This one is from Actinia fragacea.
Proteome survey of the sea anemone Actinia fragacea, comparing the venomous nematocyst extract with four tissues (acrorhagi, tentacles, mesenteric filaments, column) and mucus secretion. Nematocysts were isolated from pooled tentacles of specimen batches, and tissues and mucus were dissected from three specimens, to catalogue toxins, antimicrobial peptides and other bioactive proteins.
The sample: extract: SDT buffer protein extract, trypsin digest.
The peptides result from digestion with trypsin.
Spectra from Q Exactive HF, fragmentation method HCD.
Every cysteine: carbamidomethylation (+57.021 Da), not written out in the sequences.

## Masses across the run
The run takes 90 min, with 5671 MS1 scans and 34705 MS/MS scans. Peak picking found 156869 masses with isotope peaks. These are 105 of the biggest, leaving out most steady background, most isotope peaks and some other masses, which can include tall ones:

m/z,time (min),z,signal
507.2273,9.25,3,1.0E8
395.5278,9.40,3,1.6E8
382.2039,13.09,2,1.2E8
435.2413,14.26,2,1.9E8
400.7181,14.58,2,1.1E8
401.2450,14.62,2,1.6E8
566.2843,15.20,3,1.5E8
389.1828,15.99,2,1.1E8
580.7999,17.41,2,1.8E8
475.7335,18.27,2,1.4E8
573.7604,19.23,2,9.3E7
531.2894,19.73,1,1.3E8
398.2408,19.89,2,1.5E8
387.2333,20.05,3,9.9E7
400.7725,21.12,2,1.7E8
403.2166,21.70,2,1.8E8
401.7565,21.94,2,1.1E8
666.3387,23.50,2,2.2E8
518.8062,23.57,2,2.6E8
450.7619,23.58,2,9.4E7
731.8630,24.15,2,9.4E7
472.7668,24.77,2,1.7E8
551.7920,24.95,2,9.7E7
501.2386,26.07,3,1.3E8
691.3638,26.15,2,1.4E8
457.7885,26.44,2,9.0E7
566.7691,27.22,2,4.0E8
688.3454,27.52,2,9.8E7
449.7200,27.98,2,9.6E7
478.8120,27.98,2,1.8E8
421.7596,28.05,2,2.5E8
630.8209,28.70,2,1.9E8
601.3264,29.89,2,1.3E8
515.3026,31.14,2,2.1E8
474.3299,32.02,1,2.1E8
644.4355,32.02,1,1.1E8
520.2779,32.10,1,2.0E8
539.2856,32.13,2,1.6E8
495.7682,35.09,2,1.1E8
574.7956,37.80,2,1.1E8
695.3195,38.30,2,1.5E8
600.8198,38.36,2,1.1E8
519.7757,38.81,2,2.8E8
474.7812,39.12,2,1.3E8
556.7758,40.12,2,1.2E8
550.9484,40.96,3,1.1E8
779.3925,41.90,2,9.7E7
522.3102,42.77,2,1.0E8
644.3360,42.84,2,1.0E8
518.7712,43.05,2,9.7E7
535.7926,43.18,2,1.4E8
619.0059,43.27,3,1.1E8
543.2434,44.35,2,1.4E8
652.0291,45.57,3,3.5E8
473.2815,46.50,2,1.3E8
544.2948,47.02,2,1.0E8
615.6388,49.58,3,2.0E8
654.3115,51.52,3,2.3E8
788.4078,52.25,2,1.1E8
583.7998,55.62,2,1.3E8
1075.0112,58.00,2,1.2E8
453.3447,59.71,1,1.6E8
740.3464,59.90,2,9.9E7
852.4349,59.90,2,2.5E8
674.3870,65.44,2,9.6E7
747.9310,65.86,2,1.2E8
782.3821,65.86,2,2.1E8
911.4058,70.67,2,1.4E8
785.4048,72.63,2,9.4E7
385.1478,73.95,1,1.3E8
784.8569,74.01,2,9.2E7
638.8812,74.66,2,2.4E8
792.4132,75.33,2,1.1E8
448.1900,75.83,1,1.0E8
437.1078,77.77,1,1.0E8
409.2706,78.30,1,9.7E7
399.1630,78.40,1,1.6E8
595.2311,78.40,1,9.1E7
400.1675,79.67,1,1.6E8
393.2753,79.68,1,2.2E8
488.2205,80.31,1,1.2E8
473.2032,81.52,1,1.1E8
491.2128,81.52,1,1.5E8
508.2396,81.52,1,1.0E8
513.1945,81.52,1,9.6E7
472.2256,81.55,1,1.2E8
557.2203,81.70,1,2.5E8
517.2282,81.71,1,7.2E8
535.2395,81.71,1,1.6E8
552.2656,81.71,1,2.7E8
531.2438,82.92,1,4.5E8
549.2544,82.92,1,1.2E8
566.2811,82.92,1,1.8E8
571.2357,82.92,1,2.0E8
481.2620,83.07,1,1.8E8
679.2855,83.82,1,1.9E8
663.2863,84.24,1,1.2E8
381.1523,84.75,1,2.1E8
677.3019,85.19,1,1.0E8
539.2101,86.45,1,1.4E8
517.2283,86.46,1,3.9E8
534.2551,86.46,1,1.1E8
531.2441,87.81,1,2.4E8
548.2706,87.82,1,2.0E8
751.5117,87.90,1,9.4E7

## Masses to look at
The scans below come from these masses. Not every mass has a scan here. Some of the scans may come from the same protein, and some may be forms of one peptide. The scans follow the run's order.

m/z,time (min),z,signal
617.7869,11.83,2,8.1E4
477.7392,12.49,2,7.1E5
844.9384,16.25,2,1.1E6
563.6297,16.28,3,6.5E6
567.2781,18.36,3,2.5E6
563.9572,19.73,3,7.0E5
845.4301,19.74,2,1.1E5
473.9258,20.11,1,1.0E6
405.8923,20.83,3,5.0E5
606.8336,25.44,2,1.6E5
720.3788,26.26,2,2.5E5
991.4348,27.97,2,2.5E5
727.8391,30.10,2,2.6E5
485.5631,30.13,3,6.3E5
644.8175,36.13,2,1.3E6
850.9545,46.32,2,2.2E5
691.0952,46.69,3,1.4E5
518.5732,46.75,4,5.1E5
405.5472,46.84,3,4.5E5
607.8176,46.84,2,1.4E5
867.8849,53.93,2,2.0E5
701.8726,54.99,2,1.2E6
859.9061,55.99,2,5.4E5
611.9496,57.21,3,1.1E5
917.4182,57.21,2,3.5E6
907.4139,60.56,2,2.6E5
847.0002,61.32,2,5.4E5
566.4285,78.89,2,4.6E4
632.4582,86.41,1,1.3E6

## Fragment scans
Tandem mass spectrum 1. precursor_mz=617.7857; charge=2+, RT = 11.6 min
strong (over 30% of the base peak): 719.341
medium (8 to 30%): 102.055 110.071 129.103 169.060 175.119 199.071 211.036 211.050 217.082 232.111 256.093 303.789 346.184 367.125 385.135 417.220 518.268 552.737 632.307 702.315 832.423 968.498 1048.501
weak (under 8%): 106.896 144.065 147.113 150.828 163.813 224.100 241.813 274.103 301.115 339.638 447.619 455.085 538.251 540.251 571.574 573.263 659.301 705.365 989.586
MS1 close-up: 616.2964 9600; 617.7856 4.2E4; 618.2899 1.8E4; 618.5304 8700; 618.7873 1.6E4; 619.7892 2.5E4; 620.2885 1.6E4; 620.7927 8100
Assignment: EGSEISNTAGNR (prob. 99%)
Protein: Dedicator of cytokinesis protein 7-like (LOC116301701, A0A6P8IJN2, Actinia tenebrosa)
Peak identities:
102.055 → a1
169.060 → b2-H2O
175.119 → y1
199.071 → internal SE-H2O
217.082 → internal SE
256.093 → b3-H2O
274.103 → b3
346.184 → y3
385.135 → b4-H2O
417.220 → y4
518.268 → y5
632.307 → y6
702.315 → y7-NH3
719.341 → y7
832.423 → y8
1048.501 → y10

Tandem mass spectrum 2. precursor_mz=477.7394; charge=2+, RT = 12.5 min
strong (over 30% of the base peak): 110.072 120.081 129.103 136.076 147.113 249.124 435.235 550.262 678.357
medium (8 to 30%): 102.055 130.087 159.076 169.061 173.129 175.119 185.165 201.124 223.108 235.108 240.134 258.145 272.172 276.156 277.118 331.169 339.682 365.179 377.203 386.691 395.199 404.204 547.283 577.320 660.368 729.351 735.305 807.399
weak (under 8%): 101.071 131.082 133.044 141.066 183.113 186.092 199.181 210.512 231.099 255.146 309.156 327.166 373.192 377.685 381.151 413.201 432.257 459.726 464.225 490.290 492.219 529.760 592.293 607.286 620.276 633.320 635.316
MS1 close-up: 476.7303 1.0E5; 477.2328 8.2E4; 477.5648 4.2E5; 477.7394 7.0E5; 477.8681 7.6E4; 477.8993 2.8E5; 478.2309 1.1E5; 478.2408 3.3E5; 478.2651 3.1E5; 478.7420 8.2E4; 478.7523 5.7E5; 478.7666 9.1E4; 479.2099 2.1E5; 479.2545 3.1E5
Assignment: FEKDYPR (prob. 95%)
Protein: Uncharacterized protein LOC116290550 (LOC116290550, A0A6P8HLB7, Actinia tenebrosa)
Peak identities:
102.055 → imm. E
120.081 → imm. F
136.076 → imm. Y
175.119 → y1
240.134 → internal EK-H2O
249.124 → a2
255.146 → y2-NH3
258.145 → internal EK
272.172 → y2
277.118 → b2
331.169 → y5-NH3 2+
339.682 → y5 2+
395.199 → y6-H2O 2+
404.204 → y6 2+
435.235 → y3
550.262 → y4
678.357 → y5
807.399 → y6

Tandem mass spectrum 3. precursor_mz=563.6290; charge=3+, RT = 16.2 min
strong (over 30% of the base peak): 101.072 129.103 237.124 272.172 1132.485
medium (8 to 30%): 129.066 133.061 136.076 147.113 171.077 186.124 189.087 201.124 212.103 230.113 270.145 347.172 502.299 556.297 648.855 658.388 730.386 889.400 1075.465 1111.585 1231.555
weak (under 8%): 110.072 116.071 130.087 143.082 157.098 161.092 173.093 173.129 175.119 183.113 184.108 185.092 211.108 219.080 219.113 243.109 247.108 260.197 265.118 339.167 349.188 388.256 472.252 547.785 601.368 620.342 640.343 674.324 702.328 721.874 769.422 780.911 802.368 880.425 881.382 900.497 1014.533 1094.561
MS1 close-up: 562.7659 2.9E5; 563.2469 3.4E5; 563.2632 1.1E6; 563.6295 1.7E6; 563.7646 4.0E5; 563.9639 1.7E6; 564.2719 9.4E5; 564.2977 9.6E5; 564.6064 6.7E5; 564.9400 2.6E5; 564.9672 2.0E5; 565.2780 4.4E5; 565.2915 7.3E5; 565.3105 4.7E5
Assignment: GATYGKPNNQGVNQLK (prob. 99%)
Protein: Ribosomal protein L15 (LOC116306391, A0A6P8J417, Actinia tenebrosa)
Peak identities:
101.072 → a2
129.066 → b2
129.103 → y1-H2O
130.087 → y1-NH3
136.076 → imm. Y
147.113 → y1
212.103 → b3-H2O
230.113 → b3
260.197 → y2
349.188 → internal YGK
388.256 → y3
502.299 → y4
547.785 → y10-NH3 2+
556.297 → y10 2+
601.368 → y5
620.342 → y11 2+
640.343 → y12-NH3 2+
648.855 → y12 2+
658.388 → y6
721.874 → y13-NH3 2+
730.386 → y13 2+
769.422 → y7-NH3
780.911 → y14 2+
900.497 → y8
1014.533 → y9
1094.561 → y10-NH3
1111.585 → y10

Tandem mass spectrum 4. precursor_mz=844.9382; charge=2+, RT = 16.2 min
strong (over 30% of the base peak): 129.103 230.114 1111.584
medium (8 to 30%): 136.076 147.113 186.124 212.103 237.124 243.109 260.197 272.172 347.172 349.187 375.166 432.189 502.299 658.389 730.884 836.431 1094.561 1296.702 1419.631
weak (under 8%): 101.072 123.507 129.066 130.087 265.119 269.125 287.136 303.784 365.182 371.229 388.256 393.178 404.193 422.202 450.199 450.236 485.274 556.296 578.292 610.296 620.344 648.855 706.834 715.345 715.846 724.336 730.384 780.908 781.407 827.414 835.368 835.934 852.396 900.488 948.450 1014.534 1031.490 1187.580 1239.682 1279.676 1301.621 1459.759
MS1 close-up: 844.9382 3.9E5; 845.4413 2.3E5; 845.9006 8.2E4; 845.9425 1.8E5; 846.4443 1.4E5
The same neutral mass as scan 3, in a different charge state and at about the same time. The peaks in common include that scan's y8, y9, y10, y10 2+, y11 2+, y12 2+, y13 2+ and y14 2+.
Assignment: GATYGKPNNQGVNQLK (prob. 99%)
Protein: Ribosomal protein L15 (LOC116306391, A0A6P8J417, Actinia tenebrosa)
Peak identities:
101.072 → a2
129.066 → b2
129.103 → y1-H2O
130.087 → y1-NH3
136.076 → imm. Y
147.113 → y1
186.124 → internal GK
212.103 → b3-H2O
230.114 → b3
237.124 → internal TY-CO
243.109 → internal NQ
260.197 → y2
265.119 → internal TY
349.187 → internal YGK
365.182 → a4
371.229 → y3-NH3
375.166 → b4-H2O
388.256 → y3
393.178 → b4
422.202 → a5
432.189 → b5-H2O
450.199 → b5
450.236 → internal TYGK
485.274 → y4-NH3
502.299 → y4
556.296 → y10 2+
578.292 → b6
610.296 → internal PNNQGV
620.344 → y11 2+
648.855 → y12 2+
658.389 → y6
706.834 → b14-NH3 2+
715.345 → b14 2+
715.846 → b14 2+ M+1
730.384 → y13 2+
730.884 → y13 2+ M+1
780.908 → y14 2+
781.407 → y14 2+ M+1
835.934 → p-H2O 2+
836.431 → p-NH3 2+
900.488 → y8
1014.534 → y9
1031.490 → b10
1094.561 → y10-NH3
1111.584 → y10
1187.580 → b12
1239.682 → y11
1279.676 → y12-NH3
1296.702 → y12
1301.621 → b13
1459.759 → y13

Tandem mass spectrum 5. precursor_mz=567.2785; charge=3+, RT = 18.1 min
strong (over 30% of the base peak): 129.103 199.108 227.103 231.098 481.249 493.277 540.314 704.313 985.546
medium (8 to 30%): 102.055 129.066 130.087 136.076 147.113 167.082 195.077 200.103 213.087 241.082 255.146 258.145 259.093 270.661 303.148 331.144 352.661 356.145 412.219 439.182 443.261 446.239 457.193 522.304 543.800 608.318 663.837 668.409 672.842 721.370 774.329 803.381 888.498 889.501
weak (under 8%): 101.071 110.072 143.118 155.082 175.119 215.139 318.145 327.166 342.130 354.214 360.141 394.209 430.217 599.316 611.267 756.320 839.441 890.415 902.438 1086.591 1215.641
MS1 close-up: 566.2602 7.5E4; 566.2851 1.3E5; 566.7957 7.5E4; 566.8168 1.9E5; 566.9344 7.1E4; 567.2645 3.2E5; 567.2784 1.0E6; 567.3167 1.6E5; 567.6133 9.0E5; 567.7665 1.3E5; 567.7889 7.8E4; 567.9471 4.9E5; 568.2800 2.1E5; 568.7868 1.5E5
Assignment: EEPEETPGYKPPAQK (prob. 99%)
Protein: Rho GDP-dissociation inhibitor 3 (LOC116295375, A0A6P8HUR1, Actinia tenebrosa)
Peak identities:
101.071 → imm. Q
102.055 → a1
129.103 → y1-H2O
130.087 → y1-NH3
136.076 → imm. Y
147.113 → y1
155.082 → internal PG
199.108 → internal TP
200.103 → internal AQ
227.103 → internal EP
231.098 → a2
241.082 → b2-H2O
258.145 → y2-NH3
259.093 → b2
270.661 → y5 2+
318.145 → internal PGY
342.130 → internal EET-H2O
356.145 → b3
360.141 → internal EET
394.209 → internal PPAQ
443.261 → y4
446.239 → internal PGYK
457.193 → internal PEET
481.249 → y13 3+
493.277 → y9 2+
540.314 → y5
543.800 → y10 2+
599.316 → y11-H2O 2+
608.318 → y11 2+
611.267 → internal PEETPG
663.837 → y12-H2O 2+
668.409 → y6
672.842 → y12 2+
721.370 → y13 2+
888.498 → y8
889.501 → y8 M+1
985.546 → y9
1086.591 → y10
1215.641 → y11

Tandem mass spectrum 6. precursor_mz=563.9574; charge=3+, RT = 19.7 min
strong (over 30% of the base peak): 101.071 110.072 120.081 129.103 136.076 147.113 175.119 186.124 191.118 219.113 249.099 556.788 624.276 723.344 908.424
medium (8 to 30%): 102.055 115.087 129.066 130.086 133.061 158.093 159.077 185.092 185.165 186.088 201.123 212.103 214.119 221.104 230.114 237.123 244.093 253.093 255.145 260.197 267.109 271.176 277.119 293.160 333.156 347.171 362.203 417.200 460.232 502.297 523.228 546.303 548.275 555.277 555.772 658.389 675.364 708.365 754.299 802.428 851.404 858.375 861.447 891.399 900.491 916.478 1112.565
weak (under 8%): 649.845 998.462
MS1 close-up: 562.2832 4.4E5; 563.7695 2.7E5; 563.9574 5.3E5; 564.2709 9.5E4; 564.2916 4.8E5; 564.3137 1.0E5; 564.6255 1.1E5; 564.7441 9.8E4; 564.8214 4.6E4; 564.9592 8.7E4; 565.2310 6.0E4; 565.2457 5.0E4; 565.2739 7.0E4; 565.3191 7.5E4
Relative to scan 3, the neutral mass is about 0.99 Da heavier. The peaks in common include scan 3's b2, b3, y1, y2, y4, y6 and y8. Shifted by that mass, divided by the ion's charge: scan 3's y10 to 1112.565, y10 2+ to 556.788.
Assignment: GATYGKPN[Deamidated]NQGVNQLK (prob. 85%); else GATYGKPNN[Deamidated]QGVNQLK (prob. 10%)
Same sequence; the site is what is uncertain.
Protein: Ribosomal protein L15 (LOC116306391, A0A6P8J417, Actinia tenebrosa)
Peak identities under the best match:
101.071 → a2
129.066 → b2
129.103 → y1-H2O
130.086 → y1-NH3
136.076 → imm. Y
147.113 → y1
212.103 → b3-H2O
230.114 → b3
260.197 → y2
502.297 → y4
548.275 → y10-NH3 2+
556.788 → y10 2+
658.389 → y6
900.491 → y8
1112.565 → y10

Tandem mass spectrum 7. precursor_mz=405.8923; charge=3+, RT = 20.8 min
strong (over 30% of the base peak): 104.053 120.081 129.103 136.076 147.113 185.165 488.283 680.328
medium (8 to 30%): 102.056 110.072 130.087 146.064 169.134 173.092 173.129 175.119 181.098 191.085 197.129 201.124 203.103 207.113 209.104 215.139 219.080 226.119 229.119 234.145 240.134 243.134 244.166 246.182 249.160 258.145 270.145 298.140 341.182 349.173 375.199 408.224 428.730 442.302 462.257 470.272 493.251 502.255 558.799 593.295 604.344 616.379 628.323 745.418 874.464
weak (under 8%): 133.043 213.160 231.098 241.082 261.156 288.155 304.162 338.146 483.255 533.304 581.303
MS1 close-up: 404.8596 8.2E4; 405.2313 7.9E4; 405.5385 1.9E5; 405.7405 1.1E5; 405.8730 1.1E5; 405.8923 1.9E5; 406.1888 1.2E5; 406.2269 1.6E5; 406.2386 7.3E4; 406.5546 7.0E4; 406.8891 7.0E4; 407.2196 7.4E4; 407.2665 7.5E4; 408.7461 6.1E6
Assignment: VLEEEKLAER (prob. 99%)
Protein: Ornithine aminotransferase (LOC116303457, A0A6P8IRH7, Actinia tenebrosa)
Peak identities:
102.056 → imm. E
175.119 → y1
185.165 → a2
213.160 → b2
304.162 → y2
375.199 → y3
428.730 → y7-H2O 2+
470.272 → y4-H2O
488.283 → y4
493.251 → y8-H2O 2+
502.255 → y8 2+
558.799 → y9 2+
616.379 → y5
745.418 → y6
874.464 → y7

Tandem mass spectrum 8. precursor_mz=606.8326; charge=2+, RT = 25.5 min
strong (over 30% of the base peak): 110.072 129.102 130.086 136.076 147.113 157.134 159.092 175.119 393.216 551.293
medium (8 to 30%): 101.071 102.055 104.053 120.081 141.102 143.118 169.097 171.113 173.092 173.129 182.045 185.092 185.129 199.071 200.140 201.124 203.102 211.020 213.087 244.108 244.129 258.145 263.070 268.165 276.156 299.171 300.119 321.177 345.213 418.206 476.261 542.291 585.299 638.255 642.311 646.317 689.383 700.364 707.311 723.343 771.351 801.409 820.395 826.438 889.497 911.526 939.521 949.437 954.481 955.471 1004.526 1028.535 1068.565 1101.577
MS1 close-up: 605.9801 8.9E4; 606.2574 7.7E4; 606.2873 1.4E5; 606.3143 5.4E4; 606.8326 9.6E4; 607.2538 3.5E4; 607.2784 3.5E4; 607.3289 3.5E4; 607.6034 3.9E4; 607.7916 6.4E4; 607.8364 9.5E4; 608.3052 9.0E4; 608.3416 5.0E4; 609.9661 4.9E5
Assignment: ALNITHLESSK (prob. 98%)
Protein: Early endosome antigen 1-like (LOC116305142, A0A6P8IUA8, Actinia tenebrosa)
Peak identities:
102.055 → imm. E
110.072 → imm. H
129.102 → y1-H2O
130.086 → y1-NH3
147.113 → y1
157.134 → a2
185.129 → b2
299.171 → b3
321.177 → y3
700.364 → y6
801.409 → y7
1028.535 → y9

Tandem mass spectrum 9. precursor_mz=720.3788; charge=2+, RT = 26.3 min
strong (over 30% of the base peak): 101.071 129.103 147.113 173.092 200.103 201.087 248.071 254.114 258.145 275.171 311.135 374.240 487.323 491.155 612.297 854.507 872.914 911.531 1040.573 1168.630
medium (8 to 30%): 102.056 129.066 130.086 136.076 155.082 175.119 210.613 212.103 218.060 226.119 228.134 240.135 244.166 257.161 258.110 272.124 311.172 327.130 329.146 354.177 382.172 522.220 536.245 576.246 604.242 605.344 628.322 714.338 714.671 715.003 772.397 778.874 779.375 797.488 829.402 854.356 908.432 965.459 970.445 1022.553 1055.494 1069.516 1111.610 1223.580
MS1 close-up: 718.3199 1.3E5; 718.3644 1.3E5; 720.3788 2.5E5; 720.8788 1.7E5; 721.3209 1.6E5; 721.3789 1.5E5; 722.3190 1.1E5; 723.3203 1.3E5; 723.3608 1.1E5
Assignment: EAAGAEGGPNVIVQK (prob. 99%)
Protein: Rho GDP-dissociation inhibitor 3 (LOC116295375, A0A6P8HUR1, Actinia tenebrosa)
Peak identities:
101.071 → imm. Q
102.056 → a1
129.066 → internal AG
129.103 → y1-H2O
130.086 → y1-NH3
147.113 → y1
155.082 → internal GP
173.092 → a2
200.103 → internal AAG
201.087 → b2
212.103 → internal PN
228.134 → internal VQ
254.114 → b3-H2O
257.161 → y2-H2O
258.110 → internal GAE
258.145 → y2-NH3
272.124 → b3
275.171 → y2
311.135 → b4-H2O
311.172 → internal PNV
329.146 → b4
374.240 → y3
382.172 → b5-H2O
487.323 → y4
797.488 → y7
854.356 → b10
854.507 → y8
911.531 → y9
1022.553 → y10-H2O
1040.573 → y10
1111.610 → y11
1168.630 → y12

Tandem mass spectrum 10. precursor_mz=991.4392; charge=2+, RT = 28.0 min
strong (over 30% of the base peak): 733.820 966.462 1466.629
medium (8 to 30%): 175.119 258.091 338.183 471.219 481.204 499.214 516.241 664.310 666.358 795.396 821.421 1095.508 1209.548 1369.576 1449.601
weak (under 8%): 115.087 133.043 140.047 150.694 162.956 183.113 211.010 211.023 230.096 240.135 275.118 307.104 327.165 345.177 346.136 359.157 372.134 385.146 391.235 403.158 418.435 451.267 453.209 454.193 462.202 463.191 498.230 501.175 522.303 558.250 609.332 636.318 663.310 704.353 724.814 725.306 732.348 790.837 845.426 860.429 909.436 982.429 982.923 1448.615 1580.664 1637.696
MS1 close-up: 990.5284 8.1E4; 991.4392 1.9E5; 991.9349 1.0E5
Assignment: IGSSGNPCNEGNEGSAIYR (prob. 99%)
Protein: Uncharacterized skeletal organic matrix protein 5-like (LOC116287123, A0A6P8HAA5, Actinia tenebrosa)
Peak identities:
133.043 → imm. C(cam)
175.119 → y1
230.096 → internal PC-CO
240.135 → b3-H2O
258.091 → internal PC
327.165 → b4-H2O
338.183 → y2
345.177 → b4
346.136 → internal SSGN
372.134 → internal NPC
451.267 → y3
498.230 → b6-H2O
499.214 → b6-NH3
501.175 → internal PCNE
516.241 → b6
522.303 → y4
609.332 → y5
666.358 → y6
724.814 → y13-H2O 2+
725.306 → y13-NH3 2+
733.820 → y13 2+
790.837 → y14 2+
795.396 → y7
909.436 → y8
966.462 → y9
982.429 → p-H2O 2+
982.923 → p-NH3 2+
1095.508 → y10
1209.548 → y11
1369.576 → y12
1448.615 → y13-H2O
1449.601 → y13-NH3
1466.629 → y13
1580.664 → y14
1637.696 → y15

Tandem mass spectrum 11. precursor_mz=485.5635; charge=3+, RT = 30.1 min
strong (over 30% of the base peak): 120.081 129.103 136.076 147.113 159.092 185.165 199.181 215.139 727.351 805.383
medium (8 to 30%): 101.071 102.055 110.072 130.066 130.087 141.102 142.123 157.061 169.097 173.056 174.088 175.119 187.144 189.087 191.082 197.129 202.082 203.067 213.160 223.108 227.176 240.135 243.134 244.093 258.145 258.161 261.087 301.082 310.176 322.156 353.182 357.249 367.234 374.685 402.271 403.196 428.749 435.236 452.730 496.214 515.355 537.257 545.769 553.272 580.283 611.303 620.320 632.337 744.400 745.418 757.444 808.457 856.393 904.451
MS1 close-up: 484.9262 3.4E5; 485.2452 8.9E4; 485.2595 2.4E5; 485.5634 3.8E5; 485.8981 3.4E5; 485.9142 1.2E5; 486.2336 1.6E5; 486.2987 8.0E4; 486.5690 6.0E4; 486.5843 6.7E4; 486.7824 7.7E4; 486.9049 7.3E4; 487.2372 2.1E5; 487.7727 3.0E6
Assignment: NSYWVGHDSVYK (prob. 99%)
Protein: Ribosomal protein L15 (LOC116306391, A0A6P8J417, Actinia tenebrosa)
Peak identities:
110.072 → imm. H
129.103 → y1-H2O
130.087 → y1-NH3
136.076 → imm. Y
147.113 → y1
159.092 → imm. W
174.088 → a2
202.082 → b2
310.176 → y2
374.685 → y6 2+
403.196 → y7 2+
452.730 → y8 2+
537.257 → y9-NH3 2+
545.769 → y9 2+
611.303 → y5
805.383 → y7
904.451 → y8

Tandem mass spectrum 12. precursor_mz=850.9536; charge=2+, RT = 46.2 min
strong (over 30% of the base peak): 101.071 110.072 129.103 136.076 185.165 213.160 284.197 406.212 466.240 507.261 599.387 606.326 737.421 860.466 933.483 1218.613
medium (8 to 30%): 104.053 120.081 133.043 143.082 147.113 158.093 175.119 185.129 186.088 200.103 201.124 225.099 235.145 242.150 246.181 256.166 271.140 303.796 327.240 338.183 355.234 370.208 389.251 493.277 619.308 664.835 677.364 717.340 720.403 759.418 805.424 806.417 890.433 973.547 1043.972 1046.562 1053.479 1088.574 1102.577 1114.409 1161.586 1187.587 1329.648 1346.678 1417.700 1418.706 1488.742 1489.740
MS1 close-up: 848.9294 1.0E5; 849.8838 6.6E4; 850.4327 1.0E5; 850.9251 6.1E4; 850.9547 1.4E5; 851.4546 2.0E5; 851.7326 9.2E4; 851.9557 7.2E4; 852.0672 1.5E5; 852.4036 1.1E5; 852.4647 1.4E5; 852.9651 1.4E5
Assignment: VLAAQGDLQQAVTCVK (prob. 99%)
Protein: peptidylprolyl isomerase (LOC116293357, A0A6P8HVF2, Actinia tenebrosa)
Peak identities:
101.071 → imm. Q
129.103 → y1-H2O
133.043 → imm. C(cam)
143.082 → internal AA
147.113 → y1
158.093 → internal QG-CO
185.129 → internal LA
185.165 → a2
186.088 → internal QG
200.103 → internal AQ
201.124 → internal VT
213.160 → b2
242.150 → internal LQ
246.181 → y2
256.166 → internal LAA
271.140 → internal AAQ
284.197 → b3
327.240 → a4
355.234 → b4
370.208 → internal LQQ
406.212 → y3
507.261 → y4
606.326 → y5
664.835 → y12-H2O 2+
677.364 → y6
805.424 → y7
933.483 → y8
1046.562 → y9
1161.586 → y10
1218.613 → y11
1329.648 → y12-NH3
1346.678 → y12
1417.700 → y13
1418.706 → y13 M+1
1488.742 → y14
1489.740 → y14 M+1

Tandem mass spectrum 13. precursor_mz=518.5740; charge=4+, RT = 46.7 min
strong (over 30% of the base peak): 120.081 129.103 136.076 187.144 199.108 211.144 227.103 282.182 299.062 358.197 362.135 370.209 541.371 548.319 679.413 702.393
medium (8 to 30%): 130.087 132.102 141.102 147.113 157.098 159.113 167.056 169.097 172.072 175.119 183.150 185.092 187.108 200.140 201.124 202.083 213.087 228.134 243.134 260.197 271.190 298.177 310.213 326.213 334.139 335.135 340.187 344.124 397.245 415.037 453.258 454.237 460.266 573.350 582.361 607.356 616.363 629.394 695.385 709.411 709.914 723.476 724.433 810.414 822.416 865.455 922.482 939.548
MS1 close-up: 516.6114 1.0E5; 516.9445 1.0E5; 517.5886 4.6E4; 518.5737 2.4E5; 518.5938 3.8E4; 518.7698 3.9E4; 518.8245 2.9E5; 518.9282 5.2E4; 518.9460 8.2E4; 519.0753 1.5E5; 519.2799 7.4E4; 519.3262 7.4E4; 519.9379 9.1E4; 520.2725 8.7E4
Assignment: VSPLVKPRPPSATSIPAILK (prob. 90%)
Protein: Pre-mRNA-processing factor 19 (LOC116308026, A0A6P8JCD1, Actinia tenebrosa)
Peak identities:
129.103 → y1-H2O
130.087 → y1-NH3
147.113 → y1
159.113 → a2
169.097 → b2-H2O
187.108 → b2
187.144 → y3 2+
260.197 → y2
271.190 → y5 2+
397.245 → b4
541.371 → y5
709.411 → b14 2+
709.914 → b14 2+ M+1
723.476 → y7-H2O
724.433 → y14 2+

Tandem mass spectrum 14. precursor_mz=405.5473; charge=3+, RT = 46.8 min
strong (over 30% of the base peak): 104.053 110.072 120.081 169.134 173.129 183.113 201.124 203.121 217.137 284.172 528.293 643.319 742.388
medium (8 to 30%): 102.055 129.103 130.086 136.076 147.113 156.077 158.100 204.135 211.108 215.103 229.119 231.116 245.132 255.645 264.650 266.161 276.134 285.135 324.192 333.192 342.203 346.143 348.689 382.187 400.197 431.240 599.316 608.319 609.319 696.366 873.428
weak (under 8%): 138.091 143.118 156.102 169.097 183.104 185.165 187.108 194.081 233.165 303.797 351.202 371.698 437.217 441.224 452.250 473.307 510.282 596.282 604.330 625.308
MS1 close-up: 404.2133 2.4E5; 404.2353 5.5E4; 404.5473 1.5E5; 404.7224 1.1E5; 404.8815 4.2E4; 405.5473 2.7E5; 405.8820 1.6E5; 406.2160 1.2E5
Assignment: EVIMVDPFHK (prob. 99%)
Protein: Ribosomal protein L15 (LOC116306391, A0A6P8J417, Actinia tenebrosa)
Peak identities:
102.055 → a1
104.053 → imm. M
110.072 → imm. H
120.081 → imm. F
129.103 → y1-H2O
130.086 → y1-NH3
147.113 → y1
187.108 → internal VD-CO
201.124 → a2
203.121 → internal MV-CO
211.108 → b2-H2O
215.103 → internal VD
217.137 → internal IM-CO
229.119 → b2
231.116 → internal MV
245.132 → internal IM
264.650 → y4 2+
266.161 → y2-H2O
284.172 → y2
285.135 → internal FH
324.192 → b3-H2O
342.203 → b3
346.143 → internal MVD
371.698 → y6 2+
382.187 → internal PFH
431.240 → y3
437.217 → y7 2+
510.282 → y4-H2O
528.293 → y4
625.308 → y5-H2O
643.319 → y5
742.388 → y6
873.428 → y7

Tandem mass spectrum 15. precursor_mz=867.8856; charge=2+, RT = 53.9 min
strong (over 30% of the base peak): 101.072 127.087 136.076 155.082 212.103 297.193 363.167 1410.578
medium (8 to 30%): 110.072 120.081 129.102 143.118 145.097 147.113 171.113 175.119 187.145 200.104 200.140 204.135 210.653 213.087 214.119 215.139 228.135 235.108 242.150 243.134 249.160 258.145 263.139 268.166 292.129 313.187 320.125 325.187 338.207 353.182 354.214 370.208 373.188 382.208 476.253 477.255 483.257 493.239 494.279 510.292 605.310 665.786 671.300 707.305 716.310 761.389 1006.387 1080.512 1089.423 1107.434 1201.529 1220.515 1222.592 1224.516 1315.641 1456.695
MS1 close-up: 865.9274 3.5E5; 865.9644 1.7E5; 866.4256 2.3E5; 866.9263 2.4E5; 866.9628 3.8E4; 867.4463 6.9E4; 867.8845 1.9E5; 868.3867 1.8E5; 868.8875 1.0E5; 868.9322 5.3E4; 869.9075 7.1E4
Assignment: GPGLGEYQFDHETLGD (prob. 99%)
Protein: Ferritin (LOC116295310, A0A6P8HUK0, Actinia tenebrosa)
Peak identities:
101.072 → imm. Q
110.072 → imm. H
120.081 → imm. F
127.087 → a2
136.076 → imm. Y
155.082 → b2
212.103 → b3
228.135 → internal GLG
268.166 → internal PGL
297.193 → a4
325.187 → b4
354.214 → a5
382.208 → b5
493.239 → b6-H2O
665.786 → b12 2+
671.300 → y6
707.305 → b13-H2O 2+
716.310 → b13 2+
1201.529 → b11
1224.516 → y10
1410.578 → y12

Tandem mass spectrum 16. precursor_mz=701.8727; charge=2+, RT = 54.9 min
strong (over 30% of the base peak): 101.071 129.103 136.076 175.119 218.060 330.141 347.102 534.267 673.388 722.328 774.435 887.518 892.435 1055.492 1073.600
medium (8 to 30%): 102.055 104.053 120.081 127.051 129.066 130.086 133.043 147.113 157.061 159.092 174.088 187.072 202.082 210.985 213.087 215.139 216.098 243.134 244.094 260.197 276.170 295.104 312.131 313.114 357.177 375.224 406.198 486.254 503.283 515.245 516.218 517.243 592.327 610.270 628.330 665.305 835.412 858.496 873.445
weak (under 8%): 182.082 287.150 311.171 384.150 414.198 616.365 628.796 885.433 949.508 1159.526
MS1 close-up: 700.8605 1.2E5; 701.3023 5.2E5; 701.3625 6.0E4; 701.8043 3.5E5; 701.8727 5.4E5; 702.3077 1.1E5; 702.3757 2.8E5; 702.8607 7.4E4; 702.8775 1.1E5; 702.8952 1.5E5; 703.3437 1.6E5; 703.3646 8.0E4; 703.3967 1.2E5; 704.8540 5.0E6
Assignment: NSQWLTGIQDIK (prob. 99%)
Protein: LOW QUALITY PROTEIN: uncharacterized protein LOC116304999 (LOC116304999, A0A6P8IXM8, Actinia tenebrosa)
Peak identities:
101.071 → imm. Q
129.103 → y1-H2O
130.086 → y1-NH3
147.113 → y1
159.092 → imm. W
174.088 → a2
202.082 → b2
215.139 → internal LT
216.098 → internal SQ
244.094 → internal QD
260.197 → y2
312.131 → b3-H2O
313.114 → b3-NH3
330.141 → b3
357.177 → internal IQD
375.224 → y3
414.198 → internal GIQD
486.254 → y4-NH3
503.283 → y4
516.218 → b4
592.327 → y10-H2O 2+
616.365 → y5
673.388 → y6
774.435 → y7
887.518 → y8
1073.600 → y9

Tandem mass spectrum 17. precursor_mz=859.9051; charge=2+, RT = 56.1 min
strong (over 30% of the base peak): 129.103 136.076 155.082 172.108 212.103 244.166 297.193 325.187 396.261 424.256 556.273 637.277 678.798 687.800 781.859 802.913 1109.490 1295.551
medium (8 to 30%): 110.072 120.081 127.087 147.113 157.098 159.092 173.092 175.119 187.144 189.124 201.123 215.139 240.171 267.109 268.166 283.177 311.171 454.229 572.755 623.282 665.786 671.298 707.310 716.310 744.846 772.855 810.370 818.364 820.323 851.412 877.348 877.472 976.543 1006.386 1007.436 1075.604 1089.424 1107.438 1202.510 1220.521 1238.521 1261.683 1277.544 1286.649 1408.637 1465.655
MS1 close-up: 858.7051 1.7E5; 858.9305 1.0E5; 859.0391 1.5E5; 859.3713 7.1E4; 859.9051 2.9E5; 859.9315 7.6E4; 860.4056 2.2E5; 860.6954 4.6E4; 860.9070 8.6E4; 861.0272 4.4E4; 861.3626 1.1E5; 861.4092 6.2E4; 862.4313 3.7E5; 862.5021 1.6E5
Assignment: VGPGLGEYQFDHETLG (prob. 99%)
Protein: Ferritin (LOC116295310, A0A6P8HUK0, Actinia tenebrosa)
Peak identities:
110.072 → imm. H
120.081 → imm. F
129.103 → a2
136.076 → imm. Y
157.098 → b2
189.124 → y2
212.103 → internal GPG
268.166 → internal PGL
283.177 → a4
311.171 → b4
325.187 → internal GPGL
396.261 → a5
424.256 → b5
454.229 → internal PGLGE
556.273 → y5
671.298 → y6
772.855 → y14-H2O 2+
781.859 → y14 2+
810.370 → y15 2+
818.364 → y7
1109.490 → y9
1220.521 → y10-H2O
1238.521 → y10
1277.544 → y11-H2O
1295.551 → y11
1408.637 → y12
1465.655 → y13

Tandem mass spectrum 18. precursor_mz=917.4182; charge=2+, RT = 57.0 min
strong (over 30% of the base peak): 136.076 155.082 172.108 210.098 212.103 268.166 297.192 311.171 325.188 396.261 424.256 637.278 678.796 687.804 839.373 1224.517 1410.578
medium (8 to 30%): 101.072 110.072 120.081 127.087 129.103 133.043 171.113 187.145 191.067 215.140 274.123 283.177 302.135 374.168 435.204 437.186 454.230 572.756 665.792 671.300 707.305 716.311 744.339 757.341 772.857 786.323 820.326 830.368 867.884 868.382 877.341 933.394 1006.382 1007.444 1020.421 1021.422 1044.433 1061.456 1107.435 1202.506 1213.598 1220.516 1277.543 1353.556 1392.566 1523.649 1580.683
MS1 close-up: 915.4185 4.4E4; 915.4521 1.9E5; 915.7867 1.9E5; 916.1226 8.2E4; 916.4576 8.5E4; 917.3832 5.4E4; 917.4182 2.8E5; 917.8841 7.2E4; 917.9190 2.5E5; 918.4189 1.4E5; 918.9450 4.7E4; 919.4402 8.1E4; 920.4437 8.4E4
Relative to scan 15, this peptide measures about 99.07 Da heavier. Recurring here: scan 15's y6, y10 and y12. Shifted by that mass: scan 15's b3 to 311.171 (b4 here), b4 to 424.256 (b5 here).
Assignment: VGPGLGEYQFDHETLGD (prob. 99%)
Protein: Ferritin (LOC116295310, A0A6P8HUK0, Actinia tenebrosa)
Peak identities:
101.072 → imm. Q
110.072 → imm. H
120.081 → imm. F
129.103 → a2
136.076 → imm. Y
191.067 → y2
212.103 → internal GPG
268.166 → internal PGL
283.177 → a4
311.171 → b4
325.188 → internal GPGL
396.261 → a5
424.256 → b5
454.230 → internal PGLGE
671.300 → y6
757.341 → b14-NH3 2+
786.323 → y7
830.368 → y15-H2O 2+
839.373 → y15 2+
867.884 → y16 2+
868.382 → y16 2+ M+1
933.394 → y8
1044.433 → y9-NH3
1061.456 → y9
1224.517 → y10
1353.556 → y11
1392.566 → y12-H2O
1410.578 → y12
1523.649 → y13
1580.683 → y14

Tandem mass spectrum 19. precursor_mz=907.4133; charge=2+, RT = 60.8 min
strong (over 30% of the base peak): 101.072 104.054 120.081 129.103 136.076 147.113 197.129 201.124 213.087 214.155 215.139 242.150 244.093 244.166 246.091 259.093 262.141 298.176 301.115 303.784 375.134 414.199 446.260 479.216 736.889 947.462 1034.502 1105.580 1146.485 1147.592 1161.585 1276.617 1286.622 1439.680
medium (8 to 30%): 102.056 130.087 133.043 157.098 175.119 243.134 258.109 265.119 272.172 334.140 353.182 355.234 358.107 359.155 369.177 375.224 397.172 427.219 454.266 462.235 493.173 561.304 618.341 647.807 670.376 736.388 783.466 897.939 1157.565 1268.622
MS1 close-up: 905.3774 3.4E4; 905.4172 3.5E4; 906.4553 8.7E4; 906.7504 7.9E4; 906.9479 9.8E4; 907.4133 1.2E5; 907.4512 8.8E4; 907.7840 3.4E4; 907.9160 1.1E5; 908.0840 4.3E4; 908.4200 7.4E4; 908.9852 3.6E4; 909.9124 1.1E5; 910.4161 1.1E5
Assignment: MNEYELSDDVTAAIDK (prob. 99%)
Protein: Tetraspanin (LOC116297274, A0A6P8I1E5, Actinia tenebrosa)
Peak identities:
102.056 → imm. E
104.054 → imm. M
129.103 → y1-H2O
130.087 → y1-NH3
136.076 → imm. Y
147.113 → y1
246.091 → b2
262.141 → y2
358.107 → b3-NH3
375.134 → b3
375.224 → y3
446.260 → y4
618.341 → y6
947.462 → y9
1034.502 → y10
1147.592 → y11
1276.617 → y12
1439.680 → y13
Likely also present: QDGLIEEEDIPSLEPK, charge 2, m/z 906.45; its peaks: b2 244.093, y2 244.166, b3 301.115, b4 414.199, y6 670.376, y7 783.466

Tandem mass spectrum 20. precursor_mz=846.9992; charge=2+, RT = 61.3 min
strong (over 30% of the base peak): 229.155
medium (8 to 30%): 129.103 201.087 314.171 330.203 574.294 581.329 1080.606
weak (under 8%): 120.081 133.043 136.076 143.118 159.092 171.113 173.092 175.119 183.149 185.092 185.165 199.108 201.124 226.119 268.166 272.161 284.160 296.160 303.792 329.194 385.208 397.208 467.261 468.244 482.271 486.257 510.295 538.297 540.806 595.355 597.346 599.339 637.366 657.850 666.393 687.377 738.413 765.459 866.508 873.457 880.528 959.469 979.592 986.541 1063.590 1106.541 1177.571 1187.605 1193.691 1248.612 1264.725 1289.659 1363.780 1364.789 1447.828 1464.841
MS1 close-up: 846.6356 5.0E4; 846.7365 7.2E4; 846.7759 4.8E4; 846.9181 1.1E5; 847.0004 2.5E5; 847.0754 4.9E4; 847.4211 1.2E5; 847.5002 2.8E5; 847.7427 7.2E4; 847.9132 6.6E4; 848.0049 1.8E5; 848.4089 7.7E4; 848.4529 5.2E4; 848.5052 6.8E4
Assignment: EALATLKPQAGIAVTPI (prob. 99%)
Protein: Pre-mRNA-processing factor 19 (LOC116308026, A0A6P8JCD1, Actinia tenebrosa)
Peak identities:
143.118 → internal GI-CO
171.113 → internal GI
173.092 → a2
199.108 → internal TP
201.087 → b2
201.124 → internal VT
226.119 → internal PQ
229.155 → y2
272.161 → internal AVT
296.160 → b3-H2O
314.171 → b3
330.203 → y3
385.208 → b4
467.261 → internal PQAGI
468.244 → b5-H2O
486.257 → b5
538.297 → internal PQAGIA
540.806 → b11 2+
581.329 → b6-H2O
597.346 → b12 2+
599.339 → b6
1080.606 → b11
1193.691 → b12
1264.725 → b13
1363.780 → b14
1364.789 → b14 M+1
1447.828 → b15-NH3
1464.841 → b15

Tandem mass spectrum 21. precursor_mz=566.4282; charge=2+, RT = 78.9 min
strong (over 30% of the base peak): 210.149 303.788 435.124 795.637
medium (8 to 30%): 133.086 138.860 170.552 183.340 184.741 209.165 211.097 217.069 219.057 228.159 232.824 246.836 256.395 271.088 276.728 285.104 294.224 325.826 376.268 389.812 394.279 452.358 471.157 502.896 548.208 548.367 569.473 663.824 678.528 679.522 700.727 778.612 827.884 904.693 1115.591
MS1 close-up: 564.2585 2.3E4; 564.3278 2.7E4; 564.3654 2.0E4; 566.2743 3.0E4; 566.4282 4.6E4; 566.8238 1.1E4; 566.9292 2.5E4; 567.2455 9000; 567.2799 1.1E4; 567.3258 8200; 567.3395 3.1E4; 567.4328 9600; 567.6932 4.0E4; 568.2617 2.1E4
Assignment: unknown

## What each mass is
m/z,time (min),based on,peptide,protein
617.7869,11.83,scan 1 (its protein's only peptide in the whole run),EGSEISNTAGNR,Dedicator of cytokinesis protein 7-like (A0A6P8IJN2) (rests on one peptide)
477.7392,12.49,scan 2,FEKDYPR,Uncharacterized protein LOC116290550 (A0A6P8HLB7)
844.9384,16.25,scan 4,GATYGKPNNQGVNQLK,Ribosomal protein L15 (A0A6P8J417)
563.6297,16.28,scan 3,GATYGKPNNQGVNQLK,Ribosomal protein L15 (A0A6P8J417)
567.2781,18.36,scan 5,EEPEETPGYKPPAQK,Rho GDP-dissociation inhibitor 3 (A0A6P8HUR1)
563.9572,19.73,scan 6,GATYGKPN[Deamidated]NQGVNQLK (site uncertain),Ribosomal protein L15 (A0A6P8J417)
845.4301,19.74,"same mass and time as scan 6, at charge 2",GATYGKPN[Deamidated]NQGVNQLK (site uncertain),Ribosomal protein L15 (A0A6P8J417)
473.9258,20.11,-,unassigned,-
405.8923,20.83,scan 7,VLEEEKLAER,Ornithine aminotransferase (A0A6P8IRH7)
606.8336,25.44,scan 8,ALNITHLESSK,Early endosome antigen 1-like (A0A6P8IUA8)
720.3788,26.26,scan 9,EAAGAEGGPNVIVQK,Rho GDP-dissociation inhibitor 3 (A0A6P8HUR1)
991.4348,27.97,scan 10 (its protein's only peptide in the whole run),IGSSGNPCNEGNEGSAIYR,Uncharacterized skeletal organic matrix protein 5-like (A0A6P8HAA5) (rests on one peptide)
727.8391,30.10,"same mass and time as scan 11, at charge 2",NSYWVGHDSVYK,Ribosomal protein L15 (A0A6P8J417)
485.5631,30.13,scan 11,NSYWVGHDSVYK,Ribosomal protein L15 (A0A6P8J417)
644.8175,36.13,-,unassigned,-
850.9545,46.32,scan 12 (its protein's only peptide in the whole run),VLAAQGDLQQAVTCVK,peptidylprolyl isomerase (A0A6P8HVF2) (rests on one peptide)
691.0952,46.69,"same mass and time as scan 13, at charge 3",VSPLVKPRPPSATSIPAILK,Pre-mRNA-processing factor 19 (A0A6P8JCD1)
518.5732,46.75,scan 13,VSPLVKPRPPSATSIPAILK,Pre-mRNA-processing factor 19 (A0A6P8JCD1)
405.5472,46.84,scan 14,EVIMVDPFHK,Ribosomal protein L15 (A0A6P8J417)
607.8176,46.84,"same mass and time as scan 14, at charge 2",EVIMVDPFHK,Ribosomal protein L15 (A0A6P8J417)
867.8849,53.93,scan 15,GPGLGEYQFDHETLGD,Ferritin (A0A6P8HUK0)
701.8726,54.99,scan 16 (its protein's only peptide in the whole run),NSQWLTGIQDIK,LOW QUALITY PROTEIN: uncharacterized protein LOC116304999 (A0A6P8IXM8) (rests on one peptide)
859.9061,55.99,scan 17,VGPGLGEYQFDHETLG,Ferritin (A0A6P8HUK0)
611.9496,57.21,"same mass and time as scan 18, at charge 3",VGPGLGEYQFDHETLGD,Ferritin (A0A6P8HUK0)
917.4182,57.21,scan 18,VGPGLGEYQFDHETLGD,Ferritin (A0A6P8HUK0)
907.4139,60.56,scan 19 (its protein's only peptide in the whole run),MNEYELSDDVTAAIDK,Tetraspanin (A0A6P8I1E5) (rests on one peptide)
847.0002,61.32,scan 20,EALATLKPQAGIAVTPI,Pre-mRNA-processing factor 19 (A0A6P8JCD1)
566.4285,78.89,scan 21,unassigned,-
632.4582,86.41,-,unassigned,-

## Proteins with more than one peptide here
- Scans 3, 4, 6, 11 and 14: 3 peptides of Ribosomal protein L15 (LOC116306391, A0A6P8J417, Actinia tenebrosa). These scans cover residues 110-125, 149-160 and 163-172 of its 236 residues.
- Scans 5 and 9: 2 peptides of Rho GDP-dissociation inhibitor 3 (LOC116295375, A0A6P8HUR1, Actinia tenebrosa). These scans cover residues 15-29 and 56-70 of its 198 residues.
- Scans 13 and 20: 2 peptides of Pre-mRNA-processing factor 19 (LOC116308026, A0A6P8JCD1, Actinia tenebrosa). These scans cover residues 162-181 and 234-250 of its 614 residues.
- Scans 15, 17 and 18: 3 peptides of Ferritin (LOC116295310, A0A6P8HUK0, Actinia tenebrosa). These scans cover residues 154-170 of its 170 residues.